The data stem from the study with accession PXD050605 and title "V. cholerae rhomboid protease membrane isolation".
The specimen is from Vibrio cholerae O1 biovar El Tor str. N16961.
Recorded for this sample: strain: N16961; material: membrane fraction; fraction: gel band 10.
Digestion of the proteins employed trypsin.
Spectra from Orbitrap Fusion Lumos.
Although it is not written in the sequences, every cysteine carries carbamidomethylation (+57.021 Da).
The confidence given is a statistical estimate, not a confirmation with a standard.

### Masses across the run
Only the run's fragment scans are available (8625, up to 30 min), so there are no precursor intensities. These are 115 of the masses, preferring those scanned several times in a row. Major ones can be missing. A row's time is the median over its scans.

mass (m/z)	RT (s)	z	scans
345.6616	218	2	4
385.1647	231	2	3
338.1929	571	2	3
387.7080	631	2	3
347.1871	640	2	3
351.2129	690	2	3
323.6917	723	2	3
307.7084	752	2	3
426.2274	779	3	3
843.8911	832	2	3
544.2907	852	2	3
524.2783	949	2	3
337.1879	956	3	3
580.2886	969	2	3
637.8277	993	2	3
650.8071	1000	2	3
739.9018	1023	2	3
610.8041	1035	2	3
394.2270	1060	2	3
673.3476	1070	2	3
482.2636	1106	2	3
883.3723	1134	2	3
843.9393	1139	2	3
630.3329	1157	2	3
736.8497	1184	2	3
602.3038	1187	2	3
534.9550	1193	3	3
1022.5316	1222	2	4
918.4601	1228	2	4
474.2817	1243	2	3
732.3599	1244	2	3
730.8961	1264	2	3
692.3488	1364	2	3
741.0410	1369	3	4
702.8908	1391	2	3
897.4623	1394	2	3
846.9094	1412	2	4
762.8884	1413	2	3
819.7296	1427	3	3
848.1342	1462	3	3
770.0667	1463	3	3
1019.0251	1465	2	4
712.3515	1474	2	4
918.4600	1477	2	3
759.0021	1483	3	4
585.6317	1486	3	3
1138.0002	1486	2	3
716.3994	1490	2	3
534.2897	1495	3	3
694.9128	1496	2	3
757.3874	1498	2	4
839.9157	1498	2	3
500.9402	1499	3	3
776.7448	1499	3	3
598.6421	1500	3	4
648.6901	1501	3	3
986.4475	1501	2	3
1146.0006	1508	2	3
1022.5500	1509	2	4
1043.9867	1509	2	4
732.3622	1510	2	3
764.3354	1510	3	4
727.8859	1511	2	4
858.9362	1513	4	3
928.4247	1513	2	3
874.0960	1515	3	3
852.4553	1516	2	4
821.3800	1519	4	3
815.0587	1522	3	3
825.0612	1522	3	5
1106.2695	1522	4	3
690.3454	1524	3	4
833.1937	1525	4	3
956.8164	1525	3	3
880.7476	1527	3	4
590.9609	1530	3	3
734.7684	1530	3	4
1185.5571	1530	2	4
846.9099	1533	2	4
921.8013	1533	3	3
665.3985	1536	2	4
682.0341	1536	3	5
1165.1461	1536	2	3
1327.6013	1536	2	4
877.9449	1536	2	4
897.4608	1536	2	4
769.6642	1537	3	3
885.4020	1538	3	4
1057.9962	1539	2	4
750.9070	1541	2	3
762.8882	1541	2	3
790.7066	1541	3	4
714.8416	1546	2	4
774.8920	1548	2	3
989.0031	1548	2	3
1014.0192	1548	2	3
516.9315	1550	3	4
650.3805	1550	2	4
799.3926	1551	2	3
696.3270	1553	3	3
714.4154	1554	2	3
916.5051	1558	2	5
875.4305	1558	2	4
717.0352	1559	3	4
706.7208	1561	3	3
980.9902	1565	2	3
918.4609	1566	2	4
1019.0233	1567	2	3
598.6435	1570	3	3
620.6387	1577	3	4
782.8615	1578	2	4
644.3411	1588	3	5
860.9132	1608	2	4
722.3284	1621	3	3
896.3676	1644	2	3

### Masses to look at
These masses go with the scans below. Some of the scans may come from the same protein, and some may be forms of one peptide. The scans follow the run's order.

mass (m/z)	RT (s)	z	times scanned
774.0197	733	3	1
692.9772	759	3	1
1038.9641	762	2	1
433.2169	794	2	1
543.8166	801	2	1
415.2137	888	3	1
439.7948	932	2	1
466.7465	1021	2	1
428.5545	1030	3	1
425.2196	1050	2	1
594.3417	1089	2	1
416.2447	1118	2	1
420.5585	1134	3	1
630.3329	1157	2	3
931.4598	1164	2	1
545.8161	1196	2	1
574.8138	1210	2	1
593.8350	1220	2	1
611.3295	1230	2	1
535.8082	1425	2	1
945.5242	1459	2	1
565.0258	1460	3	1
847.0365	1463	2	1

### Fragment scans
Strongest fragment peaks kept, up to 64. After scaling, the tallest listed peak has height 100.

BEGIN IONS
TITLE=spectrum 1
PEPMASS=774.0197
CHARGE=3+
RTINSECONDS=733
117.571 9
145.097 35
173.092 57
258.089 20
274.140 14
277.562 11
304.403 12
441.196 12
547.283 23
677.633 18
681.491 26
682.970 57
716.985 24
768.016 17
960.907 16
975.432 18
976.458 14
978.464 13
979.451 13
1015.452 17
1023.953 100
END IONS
Peak assignments: 1023.953 is y17++, 682.970 is y17+++, 173.092 is b2, 145.097 is a2, 547.283 is y4, 258.089 is internal PC, 975.432 is y16++, 1015.452 is y17-NH3++, 768.016 is precursor-H2O+++, 274.140 is b3
Peptide candidates:
  TATPCANRPNCVSTQDERDK (confidence 0.90)
From: Uncharacterized protein (VC_2378, Q9KPI9)

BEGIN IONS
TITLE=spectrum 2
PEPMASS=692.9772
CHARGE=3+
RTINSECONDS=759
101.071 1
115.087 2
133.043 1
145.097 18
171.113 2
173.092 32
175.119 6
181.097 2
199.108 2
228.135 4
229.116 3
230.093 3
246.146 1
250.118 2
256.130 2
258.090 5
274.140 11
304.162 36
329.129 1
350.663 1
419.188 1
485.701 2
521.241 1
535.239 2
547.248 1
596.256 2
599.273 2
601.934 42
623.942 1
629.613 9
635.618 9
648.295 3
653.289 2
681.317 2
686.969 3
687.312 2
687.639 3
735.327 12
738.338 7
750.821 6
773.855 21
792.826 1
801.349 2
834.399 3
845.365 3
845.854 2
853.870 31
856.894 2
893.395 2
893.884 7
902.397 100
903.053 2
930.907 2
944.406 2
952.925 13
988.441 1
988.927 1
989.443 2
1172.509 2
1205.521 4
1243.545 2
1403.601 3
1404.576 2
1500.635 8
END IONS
Compared with scan 1, this peptide measures about 243.13 Da lighter. The peaks in common include scan 1's b2 and b3. Moved by the same mass, divided by the ion's charge: scan 1's y4 to 304.162 (y2 here), y16++ to 853.870 (y14++ here), y17++ to 902.397 (y15++ here), y17+++ to 601.934 (y15+++ here).
Peak assignments: 902.397 is y15++, 601.934 is y15+++, 304.162 is y2, 173.092 is b2, 853.870 is y14++, 773.855 is y13++, 145.097 is a2, 952.925 is y16++, 735.327 is y6, 274.140 is b3, 635.618 is y16+++, 738.338 is y12++, 893.884 is y15-NH3++, 175.119 is y1, 258.090 is internal PC, 1205.521 is y10, 648.295 is y5, 834.399 is y7, 845.365 is y14-NH3++, 686.969 is precursor-H2O+++, 681.317 is y11++, 181.097 is internal TP-H2O, 171.113 is internal TP-CO, 893.395 is y15-H2O++, 599.273 is internal PCANR, 256.130 is b3-H2O, 199.108 is internal TP, 944.406 is y16-NH3++, 133.043 is immonium C(cam), 547.248 is y4, 988.441 is y17++, 329.129 is internal PCA, 419.188 is y3, 101.071 is immonium Q, 246.146 is a3
Peptide candidates:
  TATPCANRPNCVSTQDER (confidence 0.99)
From: Uncharacterized protein (VC_2378, Q9KPI9)

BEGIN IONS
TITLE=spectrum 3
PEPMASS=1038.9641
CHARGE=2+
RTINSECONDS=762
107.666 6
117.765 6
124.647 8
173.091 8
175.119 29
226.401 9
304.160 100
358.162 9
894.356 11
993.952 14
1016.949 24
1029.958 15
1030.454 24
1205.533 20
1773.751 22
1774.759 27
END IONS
The same neutral mass as scan 2, at another charge and at about the same time. Recurring here: that scan's b2, y1, y2 and y10.
Peak assignments: 304.160 is y2, 175.119 is y1, 1774.759 is b16 isotope, 1030.454 is precursor-NH3++, 1773.751 is b16, 1205.533 is y10, 1029.958 is precursor-H2O++, 173.091 is b2
Peptide candidates:
  TATPCANRPNCVSTQDER (confidence 0.60)
  something else (confidence 0.40)
From: Uncharacterized protein (VC_2378, Q9KPI9), if the peptide is right

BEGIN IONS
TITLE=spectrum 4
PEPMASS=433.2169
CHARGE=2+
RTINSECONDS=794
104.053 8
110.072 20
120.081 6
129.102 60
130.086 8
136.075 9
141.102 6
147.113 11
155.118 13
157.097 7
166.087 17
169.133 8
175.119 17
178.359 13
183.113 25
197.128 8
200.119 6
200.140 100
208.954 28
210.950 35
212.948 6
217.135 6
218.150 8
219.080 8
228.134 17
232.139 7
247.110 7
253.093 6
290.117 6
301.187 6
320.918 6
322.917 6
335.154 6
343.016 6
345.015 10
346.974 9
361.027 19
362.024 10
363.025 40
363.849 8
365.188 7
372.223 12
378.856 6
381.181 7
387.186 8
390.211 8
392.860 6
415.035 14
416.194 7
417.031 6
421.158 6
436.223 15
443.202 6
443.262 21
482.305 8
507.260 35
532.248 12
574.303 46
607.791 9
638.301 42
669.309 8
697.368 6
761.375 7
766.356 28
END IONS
Peak assignments: 200.140 is a2, 129.102 is y1-H2O, 574.303 is y6-CH4SO, 638.301 is y6, 507.260 is y5, 443.262 is y5-CH4SO, 228.134 is b2, 436.223 is y4, 372.223 is y4-CH4SO, 147.113 is y1, 104.053 is immonium M, 130.086 is y1-NH3, 218.150 is y2, 365.188 is y3, 290.117 is internal AAM[Oxidation], 421.158 is internal MAAM[Oxidation], 301.187 is y3-CH4SO
Peptide candidates:
  NLMAAM[Oxidation]AK (confidence 0.99)
From: Sec translocon accessory complex subunit YajC (VC_0742, Q9KTY8)

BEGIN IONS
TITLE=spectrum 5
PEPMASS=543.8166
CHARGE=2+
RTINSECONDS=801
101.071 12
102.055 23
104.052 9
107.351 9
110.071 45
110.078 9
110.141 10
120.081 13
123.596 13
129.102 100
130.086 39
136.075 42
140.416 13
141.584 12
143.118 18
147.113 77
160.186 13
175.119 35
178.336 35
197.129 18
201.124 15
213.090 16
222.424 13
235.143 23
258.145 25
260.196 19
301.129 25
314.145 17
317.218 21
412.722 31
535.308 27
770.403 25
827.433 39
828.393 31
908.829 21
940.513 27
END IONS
Peak assignments: none
Peptide candidates: no reliable match

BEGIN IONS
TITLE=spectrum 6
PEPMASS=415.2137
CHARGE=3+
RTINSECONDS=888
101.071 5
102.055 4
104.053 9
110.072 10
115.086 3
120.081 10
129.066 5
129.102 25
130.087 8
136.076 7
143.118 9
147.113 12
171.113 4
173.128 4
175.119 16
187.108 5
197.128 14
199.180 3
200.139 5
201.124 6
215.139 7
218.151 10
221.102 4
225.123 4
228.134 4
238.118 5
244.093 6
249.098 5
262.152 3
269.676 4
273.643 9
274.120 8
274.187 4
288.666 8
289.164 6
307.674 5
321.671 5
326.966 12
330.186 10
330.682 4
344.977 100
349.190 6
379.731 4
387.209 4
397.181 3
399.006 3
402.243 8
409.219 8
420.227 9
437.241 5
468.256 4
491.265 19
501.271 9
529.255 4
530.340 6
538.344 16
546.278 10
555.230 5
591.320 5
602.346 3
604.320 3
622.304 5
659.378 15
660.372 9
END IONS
Peak assignments: 129.102 is y1-H2O, 491.265 is y5, 147.113 is y1, 110.072 is immonium H, 218.151 is y2, 420.227 is y4, 104.053 is immonium M, 130.087 is y1-NH3, 274.120 is internal MAA, 349.190 is y3, 201.124 is y2-NH3, 622.304 is y6, 200.139 is y2-H2O, 249.098 is b2-H2O, 387.209 is internal LMAA, 102.055 is a1, 604.320 is b5-H2O
Peptide candidates:
  EHKNLMAAMAK (confidence 0.99)
From: Sec translocon accessory complex subunit YajC (VC_0742, Q9KTY8)

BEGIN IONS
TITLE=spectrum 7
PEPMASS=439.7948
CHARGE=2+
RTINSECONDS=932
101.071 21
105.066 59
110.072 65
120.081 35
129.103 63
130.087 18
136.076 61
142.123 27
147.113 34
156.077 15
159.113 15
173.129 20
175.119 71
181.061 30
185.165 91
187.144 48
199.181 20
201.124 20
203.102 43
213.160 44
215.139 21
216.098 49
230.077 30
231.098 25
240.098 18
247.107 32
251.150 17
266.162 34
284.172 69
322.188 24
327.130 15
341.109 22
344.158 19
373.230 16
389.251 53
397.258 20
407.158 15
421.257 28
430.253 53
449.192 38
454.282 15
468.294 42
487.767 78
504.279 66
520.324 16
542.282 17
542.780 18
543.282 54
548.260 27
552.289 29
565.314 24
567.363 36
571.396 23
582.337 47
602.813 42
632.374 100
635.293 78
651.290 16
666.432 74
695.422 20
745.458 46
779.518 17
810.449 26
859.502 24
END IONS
Peak assignments: 185.165 is a2, 666.432 is y6, 110.072 is immonium H, 129.103 is y1-H2O, 213.160 is b2, 567.363 is y5, 147.113 is y1, 130.087 is y1-NH3, 779.518 is y7, 454.282 is y4
Peptide candidates:
  VLVLAHVK (confidence 0.70)
  VLVLAVHK (confidence 0.10)
  something else (confidence 0.20)
From: Helicase-related protein (VC_1636, Q9KRK4), if the peptide is right

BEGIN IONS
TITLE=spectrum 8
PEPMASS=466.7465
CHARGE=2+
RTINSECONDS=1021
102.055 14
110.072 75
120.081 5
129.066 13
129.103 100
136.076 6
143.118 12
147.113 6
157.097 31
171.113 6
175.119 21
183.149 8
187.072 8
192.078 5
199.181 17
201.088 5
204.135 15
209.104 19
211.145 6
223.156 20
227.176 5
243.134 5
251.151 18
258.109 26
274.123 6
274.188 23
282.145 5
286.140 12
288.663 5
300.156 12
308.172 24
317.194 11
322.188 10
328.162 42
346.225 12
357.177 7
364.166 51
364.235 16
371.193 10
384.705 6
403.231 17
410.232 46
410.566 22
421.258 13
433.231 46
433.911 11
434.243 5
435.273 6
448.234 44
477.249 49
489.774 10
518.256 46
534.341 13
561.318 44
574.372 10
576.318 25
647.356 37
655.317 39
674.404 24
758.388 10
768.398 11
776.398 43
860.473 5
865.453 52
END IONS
Peak assignments: 129.103 is a2, 364.166 is y3, 477.249 is y4, 776.398 is y7, 647.356 is y6, 157.097 is b2, 576.318 is y5, 204.135 is y2, 102.055 is immonium E, 300.156 is internal VEA, 286.140 is b3, 758.388 is y7-H2O, 357.177 is b4, 147.113 is y1, 288.663 is y5++, 282.145 is internal VEA-H2O
Peptide candidates:
  GVEAVLCGK (confidence 0.99)
From: Glyceraldehyde 3-phosphate dehydrogenase (VC_A0843, Q9KLA3)
Further peaks fit a co-eluting peptide: VAHIIPLHDEVR/3 at m/z 466.93, with 171.113 is b2, 175.119 is y1, 274.188 is y2, 308.172 is b3, 403.231 is y3, 421.258 is b4, 518.256 is y4, 534.341 is b5, 655.317 is y5, 768.398 is y6, 865.453 is y7

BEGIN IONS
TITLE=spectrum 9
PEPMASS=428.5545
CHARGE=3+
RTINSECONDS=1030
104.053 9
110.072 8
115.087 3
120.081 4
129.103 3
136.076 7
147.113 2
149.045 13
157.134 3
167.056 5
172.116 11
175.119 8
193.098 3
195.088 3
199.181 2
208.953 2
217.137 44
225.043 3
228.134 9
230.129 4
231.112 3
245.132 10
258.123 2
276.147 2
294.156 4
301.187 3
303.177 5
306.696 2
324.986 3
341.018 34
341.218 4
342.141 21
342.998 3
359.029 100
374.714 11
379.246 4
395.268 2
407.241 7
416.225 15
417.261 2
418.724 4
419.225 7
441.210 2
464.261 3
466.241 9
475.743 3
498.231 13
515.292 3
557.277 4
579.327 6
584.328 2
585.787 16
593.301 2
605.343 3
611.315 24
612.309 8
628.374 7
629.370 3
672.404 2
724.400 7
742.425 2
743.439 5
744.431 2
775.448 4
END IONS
Peak assignments: 585.787 is y10++, 374.714 is y6++, 175.119 is y1, 136.076 is immonium Y, 120.081 is immonium F, 557.277 is y9++, 475.743 is y8++, 584.328 is y5-NH3
Peptide candidates:
  IGYSDFGVNRR (confidence 0.90)
From: Uncharacterized protein (VC_2378, Q9KPI9)

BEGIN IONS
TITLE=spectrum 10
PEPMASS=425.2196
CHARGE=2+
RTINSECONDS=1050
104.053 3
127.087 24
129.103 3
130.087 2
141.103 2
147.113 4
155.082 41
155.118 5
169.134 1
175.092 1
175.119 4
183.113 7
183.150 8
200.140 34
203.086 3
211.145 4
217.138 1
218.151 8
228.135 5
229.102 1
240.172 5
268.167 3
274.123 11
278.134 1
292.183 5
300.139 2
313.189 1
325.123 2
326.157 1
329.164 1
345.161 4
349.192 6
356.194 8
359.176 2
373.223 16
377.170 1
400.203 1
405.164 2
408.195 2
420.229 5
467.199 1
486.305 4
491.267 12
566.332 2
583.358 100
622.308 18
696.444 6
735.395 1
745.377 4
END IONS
Compared with scan 4, this peptide measures about 15.99 Da lighter. Shared peaks include scan 4's b2, y1 and y2. Shifted by that mass: scan 4's y3 to 349.192, y4 to 420.229, y5 to 491.267, y6 to 622.308.
Peak assignments: 200.140 is a2, 622.308 is y6, 491.267 is y5, 274.123 is internal MAA, 218.151 is y2, 349.192 is y3, 420.229 is y4, 228.135 is b2, 147.113 is y1, 345.161 is internal AAMA, 129.103 is y1-H2O, 104.053 is immonium M, 405.164 is internal MAAM, 130.087 is y1-NH3, 359.176 is b3, 735.395 is y7
Peptide candidates:
  NLMAAMAK (confidence 0.99)
From: Sec translocon accessory complex subunit YajC (VC_0742, Q9KTY8)
Further peaks fit a co-eluting peptide: GPIPLPTR/2 at m/z 425.76, with 155.082 is b2, 175.119 is y1, 268.167 is b3, 373.223 is y3, 486.305 is y4, 583.358 is y5, 696.444 is y6

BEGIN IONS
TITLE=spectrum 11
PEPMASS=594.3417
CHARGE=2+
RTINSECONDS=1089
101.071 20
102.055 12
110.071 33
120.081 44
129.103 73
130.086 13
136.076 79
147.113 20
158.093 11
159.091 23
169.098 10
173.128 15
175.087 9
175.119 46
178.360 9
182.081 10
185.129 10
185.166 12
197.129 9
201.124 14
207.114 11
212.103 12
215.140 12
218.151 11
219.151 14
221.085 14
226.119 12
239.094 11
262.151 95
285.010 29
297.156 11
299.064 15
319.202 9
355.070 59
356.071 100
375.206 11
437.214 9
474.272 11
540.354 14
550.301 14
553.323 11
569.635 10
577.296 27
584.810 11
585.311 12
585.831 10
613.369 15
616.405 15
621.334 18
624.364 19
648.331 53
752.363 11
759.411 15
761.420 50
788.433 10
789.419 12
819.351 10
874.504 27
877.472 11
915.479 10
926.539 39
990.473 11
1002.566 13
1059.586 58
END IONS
Peak assignments: 262.151 is y2, 1059.586 is y10, 648.331 is y6, 761.420 is y7, 175.119 is y1, 926.539 is b9, 874.504 is y8, 577.296 is y5, 101.071 is immonium Q, 540.354 is b5, 1002.566 is y9, 297.156 is b3-NH3, 158.093 is y1-NH3, 585.831 is precursor-NH3++, 169.098 is b2-NH3
Peptide candidates:
  KGQLLASLDSR (confidence 0.99)
From: Periplasmic linker protein, putative (VC_1756, Q9KR86)

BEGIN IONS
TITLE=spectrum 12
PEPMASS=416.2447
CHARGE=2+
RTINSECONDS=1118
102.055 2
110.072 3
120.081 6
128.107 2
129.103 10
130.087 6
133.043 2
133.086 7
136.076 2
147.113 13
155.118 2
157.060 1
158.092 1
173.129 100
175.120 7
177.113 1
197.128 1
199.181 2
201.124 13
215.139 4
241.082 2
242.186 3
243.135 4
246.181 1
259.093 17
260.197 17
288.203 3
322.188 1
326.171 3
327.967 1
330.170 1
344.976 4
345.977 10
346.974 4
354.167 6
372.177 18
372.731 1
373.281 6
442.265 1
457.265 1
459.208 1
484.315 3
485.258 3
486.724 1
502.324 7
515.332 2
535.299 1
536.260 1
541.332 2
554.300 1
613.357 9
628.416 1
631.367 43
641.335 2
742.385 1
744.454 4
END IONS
Peak assignments: 173.129 is a2, 631.367 is y5, 372.177 is internal LEE, 260.197 is y2, 259.093 is internal EE, 147.113 is y1, 201.124 is b2, 129.103 is y1-H2O, 613.357 is y5-H2O, 502.324 is y4, 373.281 is y3, 130.087 is y1-NH3, 354.167 is internal LEE-H2O, 744.454 is y6, 243.135 is internal LE, 215.139 is internal LE-CO, 485.258 is internal LEEI, 242.186 is y2-H2O, 484.315 is y4-H2O, 241.082 is internal EE-H2O, 102.055 is immonium E, 459.208 is b4, 330.170 is b3, 372.731 is y6++
Peptide candidates:
  SLEEIIK (confidence 0.99)
From: Superoxide dismutase (VC_2045, Q9KQF3)

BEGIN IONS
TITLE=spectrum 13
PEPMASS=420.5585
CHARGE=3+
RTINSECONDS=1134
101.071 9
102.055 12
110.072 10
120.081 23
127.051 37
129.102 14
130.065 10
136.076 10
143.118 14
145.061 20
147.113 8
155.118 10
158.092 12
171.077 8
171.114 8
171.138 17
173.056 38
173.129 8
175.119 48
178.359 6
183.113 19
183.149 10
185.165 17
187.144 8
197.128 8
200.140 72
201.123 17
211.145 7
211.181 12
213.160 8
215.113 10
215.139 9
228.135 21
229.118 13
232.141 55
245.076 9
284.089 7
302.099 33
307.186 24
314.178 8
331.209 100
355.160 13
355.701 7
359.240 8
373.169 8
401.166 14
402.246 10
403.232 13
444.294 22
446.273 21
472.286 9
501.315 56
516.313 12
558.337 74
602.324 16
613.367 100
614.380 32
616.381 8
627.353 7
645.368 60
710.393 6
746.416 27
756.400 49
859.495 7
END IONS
Peak assignments: 331.209 is y3, 558.337 is y6, 645.368 is y7, 501.315 is y5, 232.141 is y2, 175.119 is y1, 173.056 is b2, 302.099 is b3, 746.416 is y8, 444.294 is y4, 228.135 is internal GGL, 145.061 is a2, 201.123 is internal EV-CO, 185.165 is internal VL-CO, 143.118 is internal GL-CO, 401.166 is b4, 229.118 is internal EV, 102.055 is immonium E, 158.092 is y1-NH3, 215.113 is y2-NH3, 215.139 is internal LT, 245.076 is internal DE, 171.114 is internal GL, 187.144 is internal LT-CO, 213.160 is internal VL, 373.169 is a4, 197.128 is internal LT-H2O, 859.495 is y9, 627.353 is y7-H2O, 284.089 is b3-H2O
Peptide candidates:
  GDEVLTSGGLVGR (confidence 0.99)
From: Sec translocon accessory complex subunit YajC (VC_0742, Q9KTY8)

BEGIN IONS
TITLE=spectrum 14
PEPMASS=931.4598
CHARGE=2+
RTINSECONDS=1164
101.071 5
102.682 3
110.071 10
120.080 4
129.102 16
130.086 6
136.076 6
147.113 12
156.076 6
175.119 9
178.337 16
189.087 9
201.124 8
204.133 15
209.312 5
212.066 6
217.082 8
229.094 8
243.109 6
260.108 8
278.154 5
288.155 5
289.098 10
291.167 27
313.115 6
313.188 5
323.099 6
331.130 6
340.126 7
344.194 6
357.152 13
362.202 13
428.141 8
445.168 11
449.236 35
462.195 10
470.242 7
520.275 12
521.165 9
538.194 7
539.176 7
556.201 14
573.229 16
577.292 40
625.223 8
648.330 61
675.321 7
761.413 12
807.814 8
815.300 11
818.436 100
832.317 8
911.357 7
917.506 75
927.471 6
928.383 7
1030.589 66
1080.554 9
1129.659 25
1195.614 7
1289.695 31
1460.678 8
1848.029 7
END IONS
Peak assignments: 818.436 is y10, 917.506 is y11, 1030.589 is y12, 648.330 is y8, 577.292 is y7, 449.236 is y5, 1289.695 is y14, 291.167 is y3, 1129.659 is y13, 573.229 is b5, 129.102 is y1-H2O, 204.133 is y2, 556.201 is b5-NH3, 357.152 is internal NNQ, 362.202 is y4, 520.275 is y6, 147.113 is y1, 761.413 is y9, 445.168 is b4, 815.300 is b7-NH3, 289.098 is internal QC, 189.087 is a2, 229.094 is internal NN, 260.108 is internal CV, 217.082 is b2, 832.317 is b7, 428.141 is b4-NH3, 928.383 is b8-NH3, 313.115 is b3-H2O, 344.194 is y4-H2O, 130.086 is y1-NH3, 331.130 is b3, 243.109 is internal NQ, 313.188 is internal IAGA, 101.071 is immonium Q
Peptide candidates:
  SENNQCVIVGIAGASASGK (confidence 0.99)
From: Uridine kinase (udk, Q9KT67)

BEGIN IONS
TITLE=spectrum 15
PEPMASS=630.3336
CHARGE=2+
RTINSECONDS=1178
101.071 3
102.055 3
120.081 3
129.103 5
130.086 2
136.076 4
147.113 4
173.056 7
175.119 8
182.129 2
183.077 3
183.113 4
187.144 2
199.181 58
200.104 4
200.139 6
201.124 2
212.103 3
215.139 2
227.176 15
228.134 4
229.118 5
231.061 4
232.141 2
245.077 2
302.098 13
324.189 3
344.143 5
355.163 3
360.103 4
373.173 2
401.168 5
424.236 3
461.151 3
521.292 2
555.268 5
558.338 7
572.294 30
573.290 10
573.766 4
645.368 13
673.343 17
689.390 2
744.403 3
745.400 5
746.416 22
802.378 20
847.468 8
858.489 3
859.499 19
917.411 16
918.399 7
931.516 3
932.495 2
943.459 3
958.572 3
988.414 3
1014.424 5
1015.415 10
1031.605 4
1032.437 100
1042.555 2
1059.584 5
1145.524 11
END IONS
The same neutral mass as scan 13, in a different charge state. Recurring here: that scan's b3, b4, y1, y2, y6, y7, y8 and y9.
Peak assignments: 746.416 is y8, 859.499 is y9, 645.368 is y7, 302.098 is b3, 175.119 is y1, 173.056 is b2, 558.338 is y6, 401.168 is b4, 958.572 is y10, 102.055 is immonium E, 232.141 is y2, 373.173 is a4
Peptide candidates:
  GDEVLTSGGLVGR (confidence 0.99)
From: Sec translocon accessory complex subunit YajC (VC_0742, Q9KTY8)
Further peaks fit a co-eluting peptide: ILDDETPNWR/2 at m/z 629.81, with 227.176 is b2, 572.294 is y4, 673.343 is y5, 917.411 is y7, 1032.437 is y8, 1145.524 is y9

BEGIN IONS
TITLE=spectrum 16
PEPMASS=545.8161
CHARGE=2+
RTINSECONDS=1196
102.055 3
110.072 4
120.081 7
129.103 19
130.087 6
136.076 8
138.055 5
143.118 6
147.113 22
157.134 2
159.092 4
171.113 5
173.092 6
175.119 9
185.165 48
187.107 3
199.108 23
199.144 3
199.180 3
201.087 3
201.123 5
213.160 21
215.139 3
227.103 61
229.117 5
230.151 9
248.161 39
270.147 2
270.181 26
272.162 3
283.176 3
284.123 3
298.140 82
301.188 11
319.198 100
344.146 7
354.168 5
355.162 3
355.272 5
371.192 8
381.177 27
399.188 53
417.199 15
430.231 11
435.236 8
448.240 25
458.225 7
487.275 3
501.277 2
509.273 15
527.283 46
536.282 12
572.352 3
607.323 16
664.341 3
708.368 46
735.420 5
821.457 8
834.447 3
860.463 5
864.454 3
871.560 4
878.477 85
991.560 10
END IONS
Peak assignments: 878.477 is y8, 185.165 is a2, 708.368 is y6, 270.181 is b3, 213.160 is b2, 607.323 is y5, 536.282 is y4, 991.560 is y9, 175.119 is y1, 136.076 is immonium Y, 371.192 is internal TATP, 435.236 is y3, 821.457 is y7, 860.463 is y8-H2O, 272.162 is internal GLT, 487.275 is y9-H2O++, 270.147 is internal ATP
Peptide candidates:
  VLGLTATPYR (confidence 0.99)
From: Helicase-related protein (VC_1636, Q9KRK4)

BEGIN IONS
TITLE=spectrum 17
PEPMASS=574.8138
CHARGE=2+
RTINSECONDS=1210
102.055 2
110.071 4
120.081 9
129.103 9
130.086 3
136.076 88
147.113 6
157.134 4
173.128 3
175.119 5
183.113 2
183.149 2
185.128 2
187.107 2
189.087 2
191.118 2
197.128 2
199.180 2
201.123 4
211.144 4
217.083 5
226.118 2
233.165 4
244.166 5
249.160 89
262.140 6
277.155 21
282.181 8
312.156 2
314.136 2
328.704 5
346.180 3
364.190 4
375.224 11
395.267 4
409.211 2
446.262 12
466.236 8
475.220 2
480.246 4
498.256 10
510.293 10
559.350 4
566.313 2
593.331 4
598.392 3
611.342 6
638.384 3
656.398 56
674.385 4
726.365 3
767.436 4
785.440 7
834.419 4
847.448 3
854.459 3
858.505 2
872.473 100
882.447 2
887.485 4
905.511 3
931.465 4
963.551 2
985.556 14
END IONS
Peak assignments: 872.473 is y8, 249.160 is a2, 136.076 is immonium Y, 656.398 is y6, 277.155 is b2, 985.556 is y9, 446.262 is y4, 375.224 is y3, 510.293 is internal PLALD, 129.103 is y1-H2O, 282.181 is internal PLA, 785.440 is y7, 147.113 is y1, 262.140 is y2, 328.704 is y6++, 217.083 is internal SE, 201.123 is internal LS, 767.436 is y7-H2O, 157.134 is internal LA-CO, 364.190 is b3, 395.267 is internal PLAL, 211.144 is internal PL, 559.350 is y5, 887.485 is b8, 346.180 is b3-H2O, 854.459 is y8-H2O, 130.086 is y1-NH3, 638.384 is y6-H2O, 173.128 is internal LS-CO, 183.149 is internal PL-CO, 185.128 is internal LA, 102.055 is immonium E, 475.220 is b4-H2O, 189.087 is internal SE-CO, 183.113 is internal LS-H2O, 314.136 is internal SEP
Peptide candidates:
  YLSEPLALDK (confidence 0.99)
From: Glyceraldehyde 3-phosphate dehydrogenase (VC_A0843, Q9KLA3)

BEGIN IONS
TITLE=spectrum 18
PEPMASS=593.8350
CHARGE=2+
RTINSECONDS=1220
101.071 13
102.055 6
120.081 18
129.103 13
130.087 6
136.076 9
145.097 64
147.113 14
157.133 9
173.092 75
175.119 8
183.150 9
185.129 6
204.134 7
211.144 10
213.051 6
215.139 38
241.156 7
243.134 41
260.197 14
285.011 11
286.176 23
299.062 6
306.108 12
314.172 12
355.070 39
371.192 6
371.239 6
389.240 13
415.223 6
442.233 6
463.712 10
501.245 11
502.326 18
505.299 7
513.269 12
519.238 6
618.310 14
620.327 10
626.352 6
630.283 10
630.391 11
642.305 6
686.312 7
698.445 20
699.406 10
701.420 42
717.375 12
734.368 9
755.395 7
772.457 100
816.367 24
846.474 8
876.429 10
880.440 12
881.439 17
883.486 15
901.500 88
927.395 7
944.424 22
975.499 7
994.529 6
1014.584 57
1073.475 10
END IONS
Peak assignments: 772.457 is y7, 901.500 is y8, 173.092 is b2, 145.097 is a2, 1014.584 is y9, 701.420 is y6, 243.134 is internal LE, 215.139 is internal LE-CO, 286.176 is b3, 502.326 is y4, 883.486 is y8-H2O, 147.113 is y1, 260.197 is y2, 129.103 is y1-H2O, 101.071 is immonium Q, 389.240 is y3, 314.172 is internal ALE, 157.133 is internal AL-CO, 185.129 is internal AL, 415.223 is b4, 130.087 is y1-NH3, 442.233 is internal AQLE, 102.055 is immonium E, 371.192 is internal QLE
Peptide candidates:
  TALEAAQLELK (confidence 0.99)
From: Periplasmic linker protein, putative (VC_1756, Q9KR86)

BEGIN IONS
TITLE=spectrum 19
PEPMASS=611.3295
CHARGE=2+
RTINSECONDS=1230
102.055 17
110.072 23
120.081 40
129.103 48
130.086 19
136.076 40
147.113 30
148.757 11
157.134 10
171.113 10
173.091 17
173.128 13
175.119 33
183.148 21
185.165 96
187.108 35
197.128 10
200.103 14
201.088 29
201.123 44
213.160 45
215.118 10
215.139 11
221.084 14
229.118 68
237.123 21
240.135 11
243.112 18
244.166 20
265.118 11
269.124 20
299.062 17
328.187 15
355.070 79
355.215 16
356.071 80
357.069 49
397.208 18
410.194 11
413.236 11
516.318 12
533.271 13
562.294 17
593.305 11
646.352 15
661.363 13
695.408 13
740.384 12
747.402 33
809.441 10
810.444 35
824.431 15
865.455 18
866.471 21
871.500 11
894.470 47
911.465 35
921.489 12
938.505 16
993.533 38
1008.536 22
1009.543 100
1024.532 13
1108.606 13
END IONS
Peak assignments: 229.118 is b2, 894.470 is y7, 201.123 is a2, 120.081 is immonium F, 993.533 is y8, 747.402 is y6, 175.119 is y1, 102.055 is immonium E, 646.352 is y5, 328.187 is b3, 533.271 is y4
Peptide candidates:
  VEVFTLETQR (confidence 0.99)
From: N(4)-acetylcytidine amidohydrolase (VC_1576, Q9KRR0) (or a close relative)

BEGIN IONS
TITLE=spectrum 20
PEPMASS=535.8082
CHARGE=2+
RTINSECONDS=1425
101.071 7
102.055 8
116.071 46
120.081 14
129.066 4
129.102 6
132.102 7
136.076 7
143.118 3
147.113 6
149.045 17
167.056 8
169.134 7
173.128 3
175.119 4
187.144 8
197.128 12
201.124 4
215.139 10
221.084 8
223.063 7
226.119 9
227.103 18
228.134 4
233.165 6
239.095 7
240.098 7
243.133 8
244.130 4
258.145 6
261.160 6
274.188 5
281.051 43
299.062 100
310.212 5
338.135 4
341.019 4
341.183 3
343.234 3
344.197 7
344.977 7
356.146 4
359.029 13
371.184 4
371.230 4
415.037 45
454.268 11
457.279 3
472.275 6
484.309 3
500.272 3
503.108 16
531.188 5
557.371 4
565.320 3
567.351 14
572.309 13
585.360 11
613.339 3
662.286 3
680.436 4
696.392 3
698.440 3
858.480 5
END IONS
Peak assignments: 116.071 is y1, 227.103 is y2-NH3, 567.351 is b6-H2O, 197.128 is b2-H2O, 454.268 is b5-H2O, 585.360 is b6, 215.139 is b2, 226.119 is y2-H2O, 102.055 is immonium E, 187.144 is a2, 101.071 is immonium Q, 472.275 is b5, 258.145 is internal LSG, 310.212 is b3-H2O, 680.436 is b7-H2O, 371.230 is internal LSGL, 356.146 is y3-NH3, 244.130 is y2, 698.440 is b7
Peptide candidates:
  LTLSGLLEQP (confidence 0.99)
From: Uncharacterized protein (VC_2378, Q9KPI9)

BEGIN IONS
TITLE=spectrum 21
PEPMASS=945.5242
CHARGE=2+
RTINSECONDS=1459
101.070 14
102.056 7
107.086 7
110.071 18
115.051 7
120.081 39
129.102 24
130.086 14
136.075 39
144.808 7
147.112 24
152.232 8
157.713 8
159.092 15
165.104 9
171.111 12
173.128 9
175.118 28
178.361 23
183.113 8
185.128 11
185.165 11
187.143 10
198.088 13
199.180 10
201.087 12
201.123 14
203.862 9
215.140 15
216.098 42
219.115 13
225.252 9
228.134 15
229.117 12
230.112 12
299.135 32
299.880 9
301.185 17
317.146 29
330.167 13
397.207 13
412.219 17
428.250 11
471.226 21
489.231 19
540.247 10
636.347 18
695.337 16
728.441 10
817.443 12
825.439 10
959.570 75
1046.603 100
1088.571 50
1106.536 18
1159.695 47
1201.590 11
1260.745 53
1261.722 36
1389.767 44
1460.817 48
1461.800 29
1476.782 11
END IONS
Peak assignments: 1046.603 is y9, 959.570 is y8, 1260.745 is y11, 1460.817 is y13, 1159.695 is y10, 1389.767 is y12, 216.098 is b2, 136.075 is immonium Y, 299.135 is b3-H2O, 317.146 is b3, 175.118 is y1, 636.347 is y5, 412.219 is b4-H2O, 215.140 is internal TL, 101.070 is immonium Q, 201.123 is internal LS, 198.088 is b2-H2O, 230.112 is internal QT, 201.087 is internal AE, 171.111 is internal IG, 185.128 is internal LA, 187.143 is internal TL-CO, 173.128 is internal LS-CO, 183.113 is internal LS-H2O, 102.056 is immonium E
Peptide candidates:
  SQTLAETLSPLIGQLYR (confidence 0.99)
From: Glyceraldehyde 3-phosphate dehydrogenase (VC_A0843, Q9KLA3)

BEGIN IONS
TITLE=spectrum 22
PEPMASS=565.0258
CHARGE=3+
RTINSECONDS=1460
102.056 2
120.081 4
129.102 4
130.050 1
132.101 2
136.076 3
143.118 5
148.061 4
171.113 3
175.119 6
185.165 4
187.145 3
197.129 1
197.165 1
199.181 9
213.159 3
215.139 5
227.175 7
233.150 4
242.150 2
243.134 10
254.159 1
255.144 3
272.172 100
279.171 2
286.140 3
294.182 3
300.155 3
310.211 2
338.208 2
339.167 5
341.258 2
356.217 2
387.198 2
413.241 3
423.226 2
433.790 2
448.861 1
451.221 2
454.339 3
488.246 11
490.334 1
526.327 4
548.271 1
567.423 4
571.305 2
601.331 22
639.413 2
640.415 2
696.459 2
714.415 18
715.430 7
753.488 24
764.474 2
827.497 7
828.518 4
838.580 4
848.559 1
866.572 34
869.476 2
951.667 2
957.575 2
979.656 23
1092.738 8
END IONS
Peak assignments: 272.172 is y2, 866.572 is b8, 753.488 is b7, 979.656 is b9, 601.331 is y5, 714.415 is y6, 488.246 is y4, 243.134 is internal LE, 199.181 is internal II-CO, 1092.738 is b10, 827.497 is y7, 227.175 is internal II, 175.119 is y1, 143.118 is internal GI-CO, 215.139 is internal LT, 567.423 is b5, 185.165 is internal VI-CO, 838.580 is a8, 300.155 is internal LEG, 187.145 is internal LT-CO, 171.113 is internal GI, 454.339 is b4, 255.144 is y2-NH3, 413.241 is internal ILEG, 213.159 is internal VI, 102.056 is immonium E, 951.667 is a9, 356.217 is internal ILE, 387.198 is y3, 696.459 is b6, 341.258 is b3, 338.208 is internal ILE-H2O, 433.790 is b8++, 254.159 is y2-H2O, 848.559 is b8-H2O, 197.129 is internal LT-H2O, 490.334 is b9++
Peptide candidates:
  KVIILEGILLLTDPR (confidence 0.99)
From: Uridine kinase (udk, Q9KT67)

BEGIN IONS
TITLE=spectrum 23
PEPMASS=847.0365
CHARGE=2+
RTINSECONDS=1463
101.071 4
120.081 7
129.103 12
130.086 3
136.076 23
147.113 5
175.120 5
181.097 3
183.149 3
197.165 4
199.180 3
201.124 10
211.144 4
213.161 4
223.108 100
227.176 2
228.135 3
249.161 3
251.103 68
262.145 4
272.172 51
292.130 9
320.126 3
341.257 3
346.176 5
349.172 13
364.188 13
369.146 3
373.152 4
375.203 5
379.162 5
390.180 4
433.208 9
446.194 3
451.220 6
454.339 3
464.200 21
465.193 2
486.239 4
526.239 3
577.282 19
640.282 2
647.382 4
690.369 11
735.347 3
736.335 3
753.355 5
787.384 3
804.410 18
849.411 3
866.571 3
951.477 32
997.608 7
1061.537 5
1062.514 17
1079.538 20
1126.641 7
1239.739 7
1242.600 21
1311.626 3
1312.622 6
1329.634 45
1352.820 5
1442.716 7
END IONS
The same neutral mass as scan 22, in a different charge state and at about the same time. Recurring here: that scan's b3, b4, b8, y1 and y2.
Peak assignments: 272.172 is y2, 1126.641 is y10, 1239.739 is y11, 997.608 is y9, 1352.820 is y12, 175.120 is y1, 211.144 is b2-NH3, 341.257 is b3, 454.339 is b4, 866.571 is b8
Peptide candidates:
  KVIILEGILLLTDPR (confidence 0.90)
From: Uridine kinase (udk, Q9KT67)
Further peaks fit a co-eluting peptide: SYISYQFNLLDSDK/2 at m/z 846.91, with 147.113 is y1, 251.103 is b2, 349.172 is y3, 364.188 is b3, 451.220 is b4, 464.200 is y4, 577.282 is y5, 690.369 is y6, 804.410 is y7, 951.477 is y8, 1079.538 is y9, 1242.600 is y10, 1329.634 is y11, 1442.716 is y12

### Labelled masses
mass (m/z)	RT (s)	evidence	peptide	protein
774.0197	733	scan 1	TATPCANRPNCVSTQDERDK	Uncharacterized protein (Q9KPI9)
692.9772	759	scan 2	TATPCANRPNCVSTQDER	Uncharacterized protein (Q9KPI9)
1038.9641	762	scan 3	TATPCANRPNCVSTQDER (uncertain)	Uncharacterized protein (Q9KPI9), if the peptide is right
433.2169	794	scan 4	NLMAAM[Oxidation]AK	Sec translocon accessory complex subunit YajC (Q9KTY8)
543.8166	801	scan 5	unknown	-
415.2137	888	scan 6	EHKNLMAAMAK	Sec translocon accessory complex subunit YajC (Q9KTY8)
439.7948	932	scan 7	VLVLAHVK (uncertain)	Helicase-related protein (Q9KRK4), if the peptide is right
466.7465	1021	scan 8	GVEAVLCGK	Glyceraldehyde 3-phosphate dehydrogenase (Q9KLA3)
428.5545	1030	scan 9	IGYSDFGVNRR	Uncharacterized protein (Q9KPI9)
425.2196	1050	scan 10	NLMAAMAK	Sec translocon accessory complex subunit YajC (Q9KTY8)
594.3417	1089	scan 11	KGQLLASLDSR	Periplasmic linker protein, putative (Q9KR86)
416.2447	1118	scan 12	SLEEIIK	Superoxide dismutase (Q9KQF3)
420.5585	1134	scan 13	GDEVLTSGGLVGR	Sec translocon accessory complex subunit YajC (Q9KTY8)
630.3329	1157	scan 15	GDEVLTSGGLVGR	Sec translocon accessory complex subunit YajC (Q9KTY8)
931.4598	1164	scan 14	SENNQCVIVGIAGASASGK	udk
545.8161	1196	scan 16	VLGLTATPYR	Helicase-related protein (Q9KRK4)
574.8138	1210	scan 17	YLSEPLALDK	Glyceraldehyde 3-phosphate dehydrogenase (Q9KLA3)
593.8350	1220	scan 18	TALEAAQLELK	Periplasmic linker protein, putative (Q9KR86)
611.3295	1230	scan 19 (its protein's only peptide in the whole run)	VEVFTLETQR	VC_1576 (or a close relative) (rests on one peptide)
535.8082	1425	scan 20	LTLSGLLEQP	Uncharacterized protein (Q9KPI9)
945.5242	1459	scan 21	SQTLAETLSPLIGQLYR	Glyceraldehyde 3-phosphate dehydrogenase (Q9KLA3)
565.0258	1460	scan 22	KVIILEGILLLTDPR	udk
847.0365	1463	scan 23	KVIILEGILLLTDPR	udk

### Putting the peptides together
- Scans 1, 2, 9 and 20: 4 peptides of Uncharacterized protein (VC_2378, Q9KPI9). These scans cover residues 28-47, 116-126 and 135-144 of its 144 residues. Scan 3 may belong here too.
- Scans 4, 6, 10, 13 and 15: 3 peptides of Sec translocon accessory complex subunit YajC (VC_0742, Q9KTY8). These scans cover residues 47-70 of its 110 residues.
- Scans 8, 17 and 21: 3 peptides of Glyceraldehyde 3-phosphate dehydrogenase (VC_A0843, Q9KLA3). These scans cover residues 44-60, 63-71 and 91-100 of its 509 residues.
- Scans 11 and 18: 2 peptides of Periplasmic linker protein, putative (VC_1756, Q9KR86). These scans cover residues 93-103 and 107-117 of its 364 residues.
- Scans 14, 22 and 23: 2 peptides of Uridine kinase (udk, Q9KT67). These scans cover residues 2-20 and 112-126 of its 213 residues.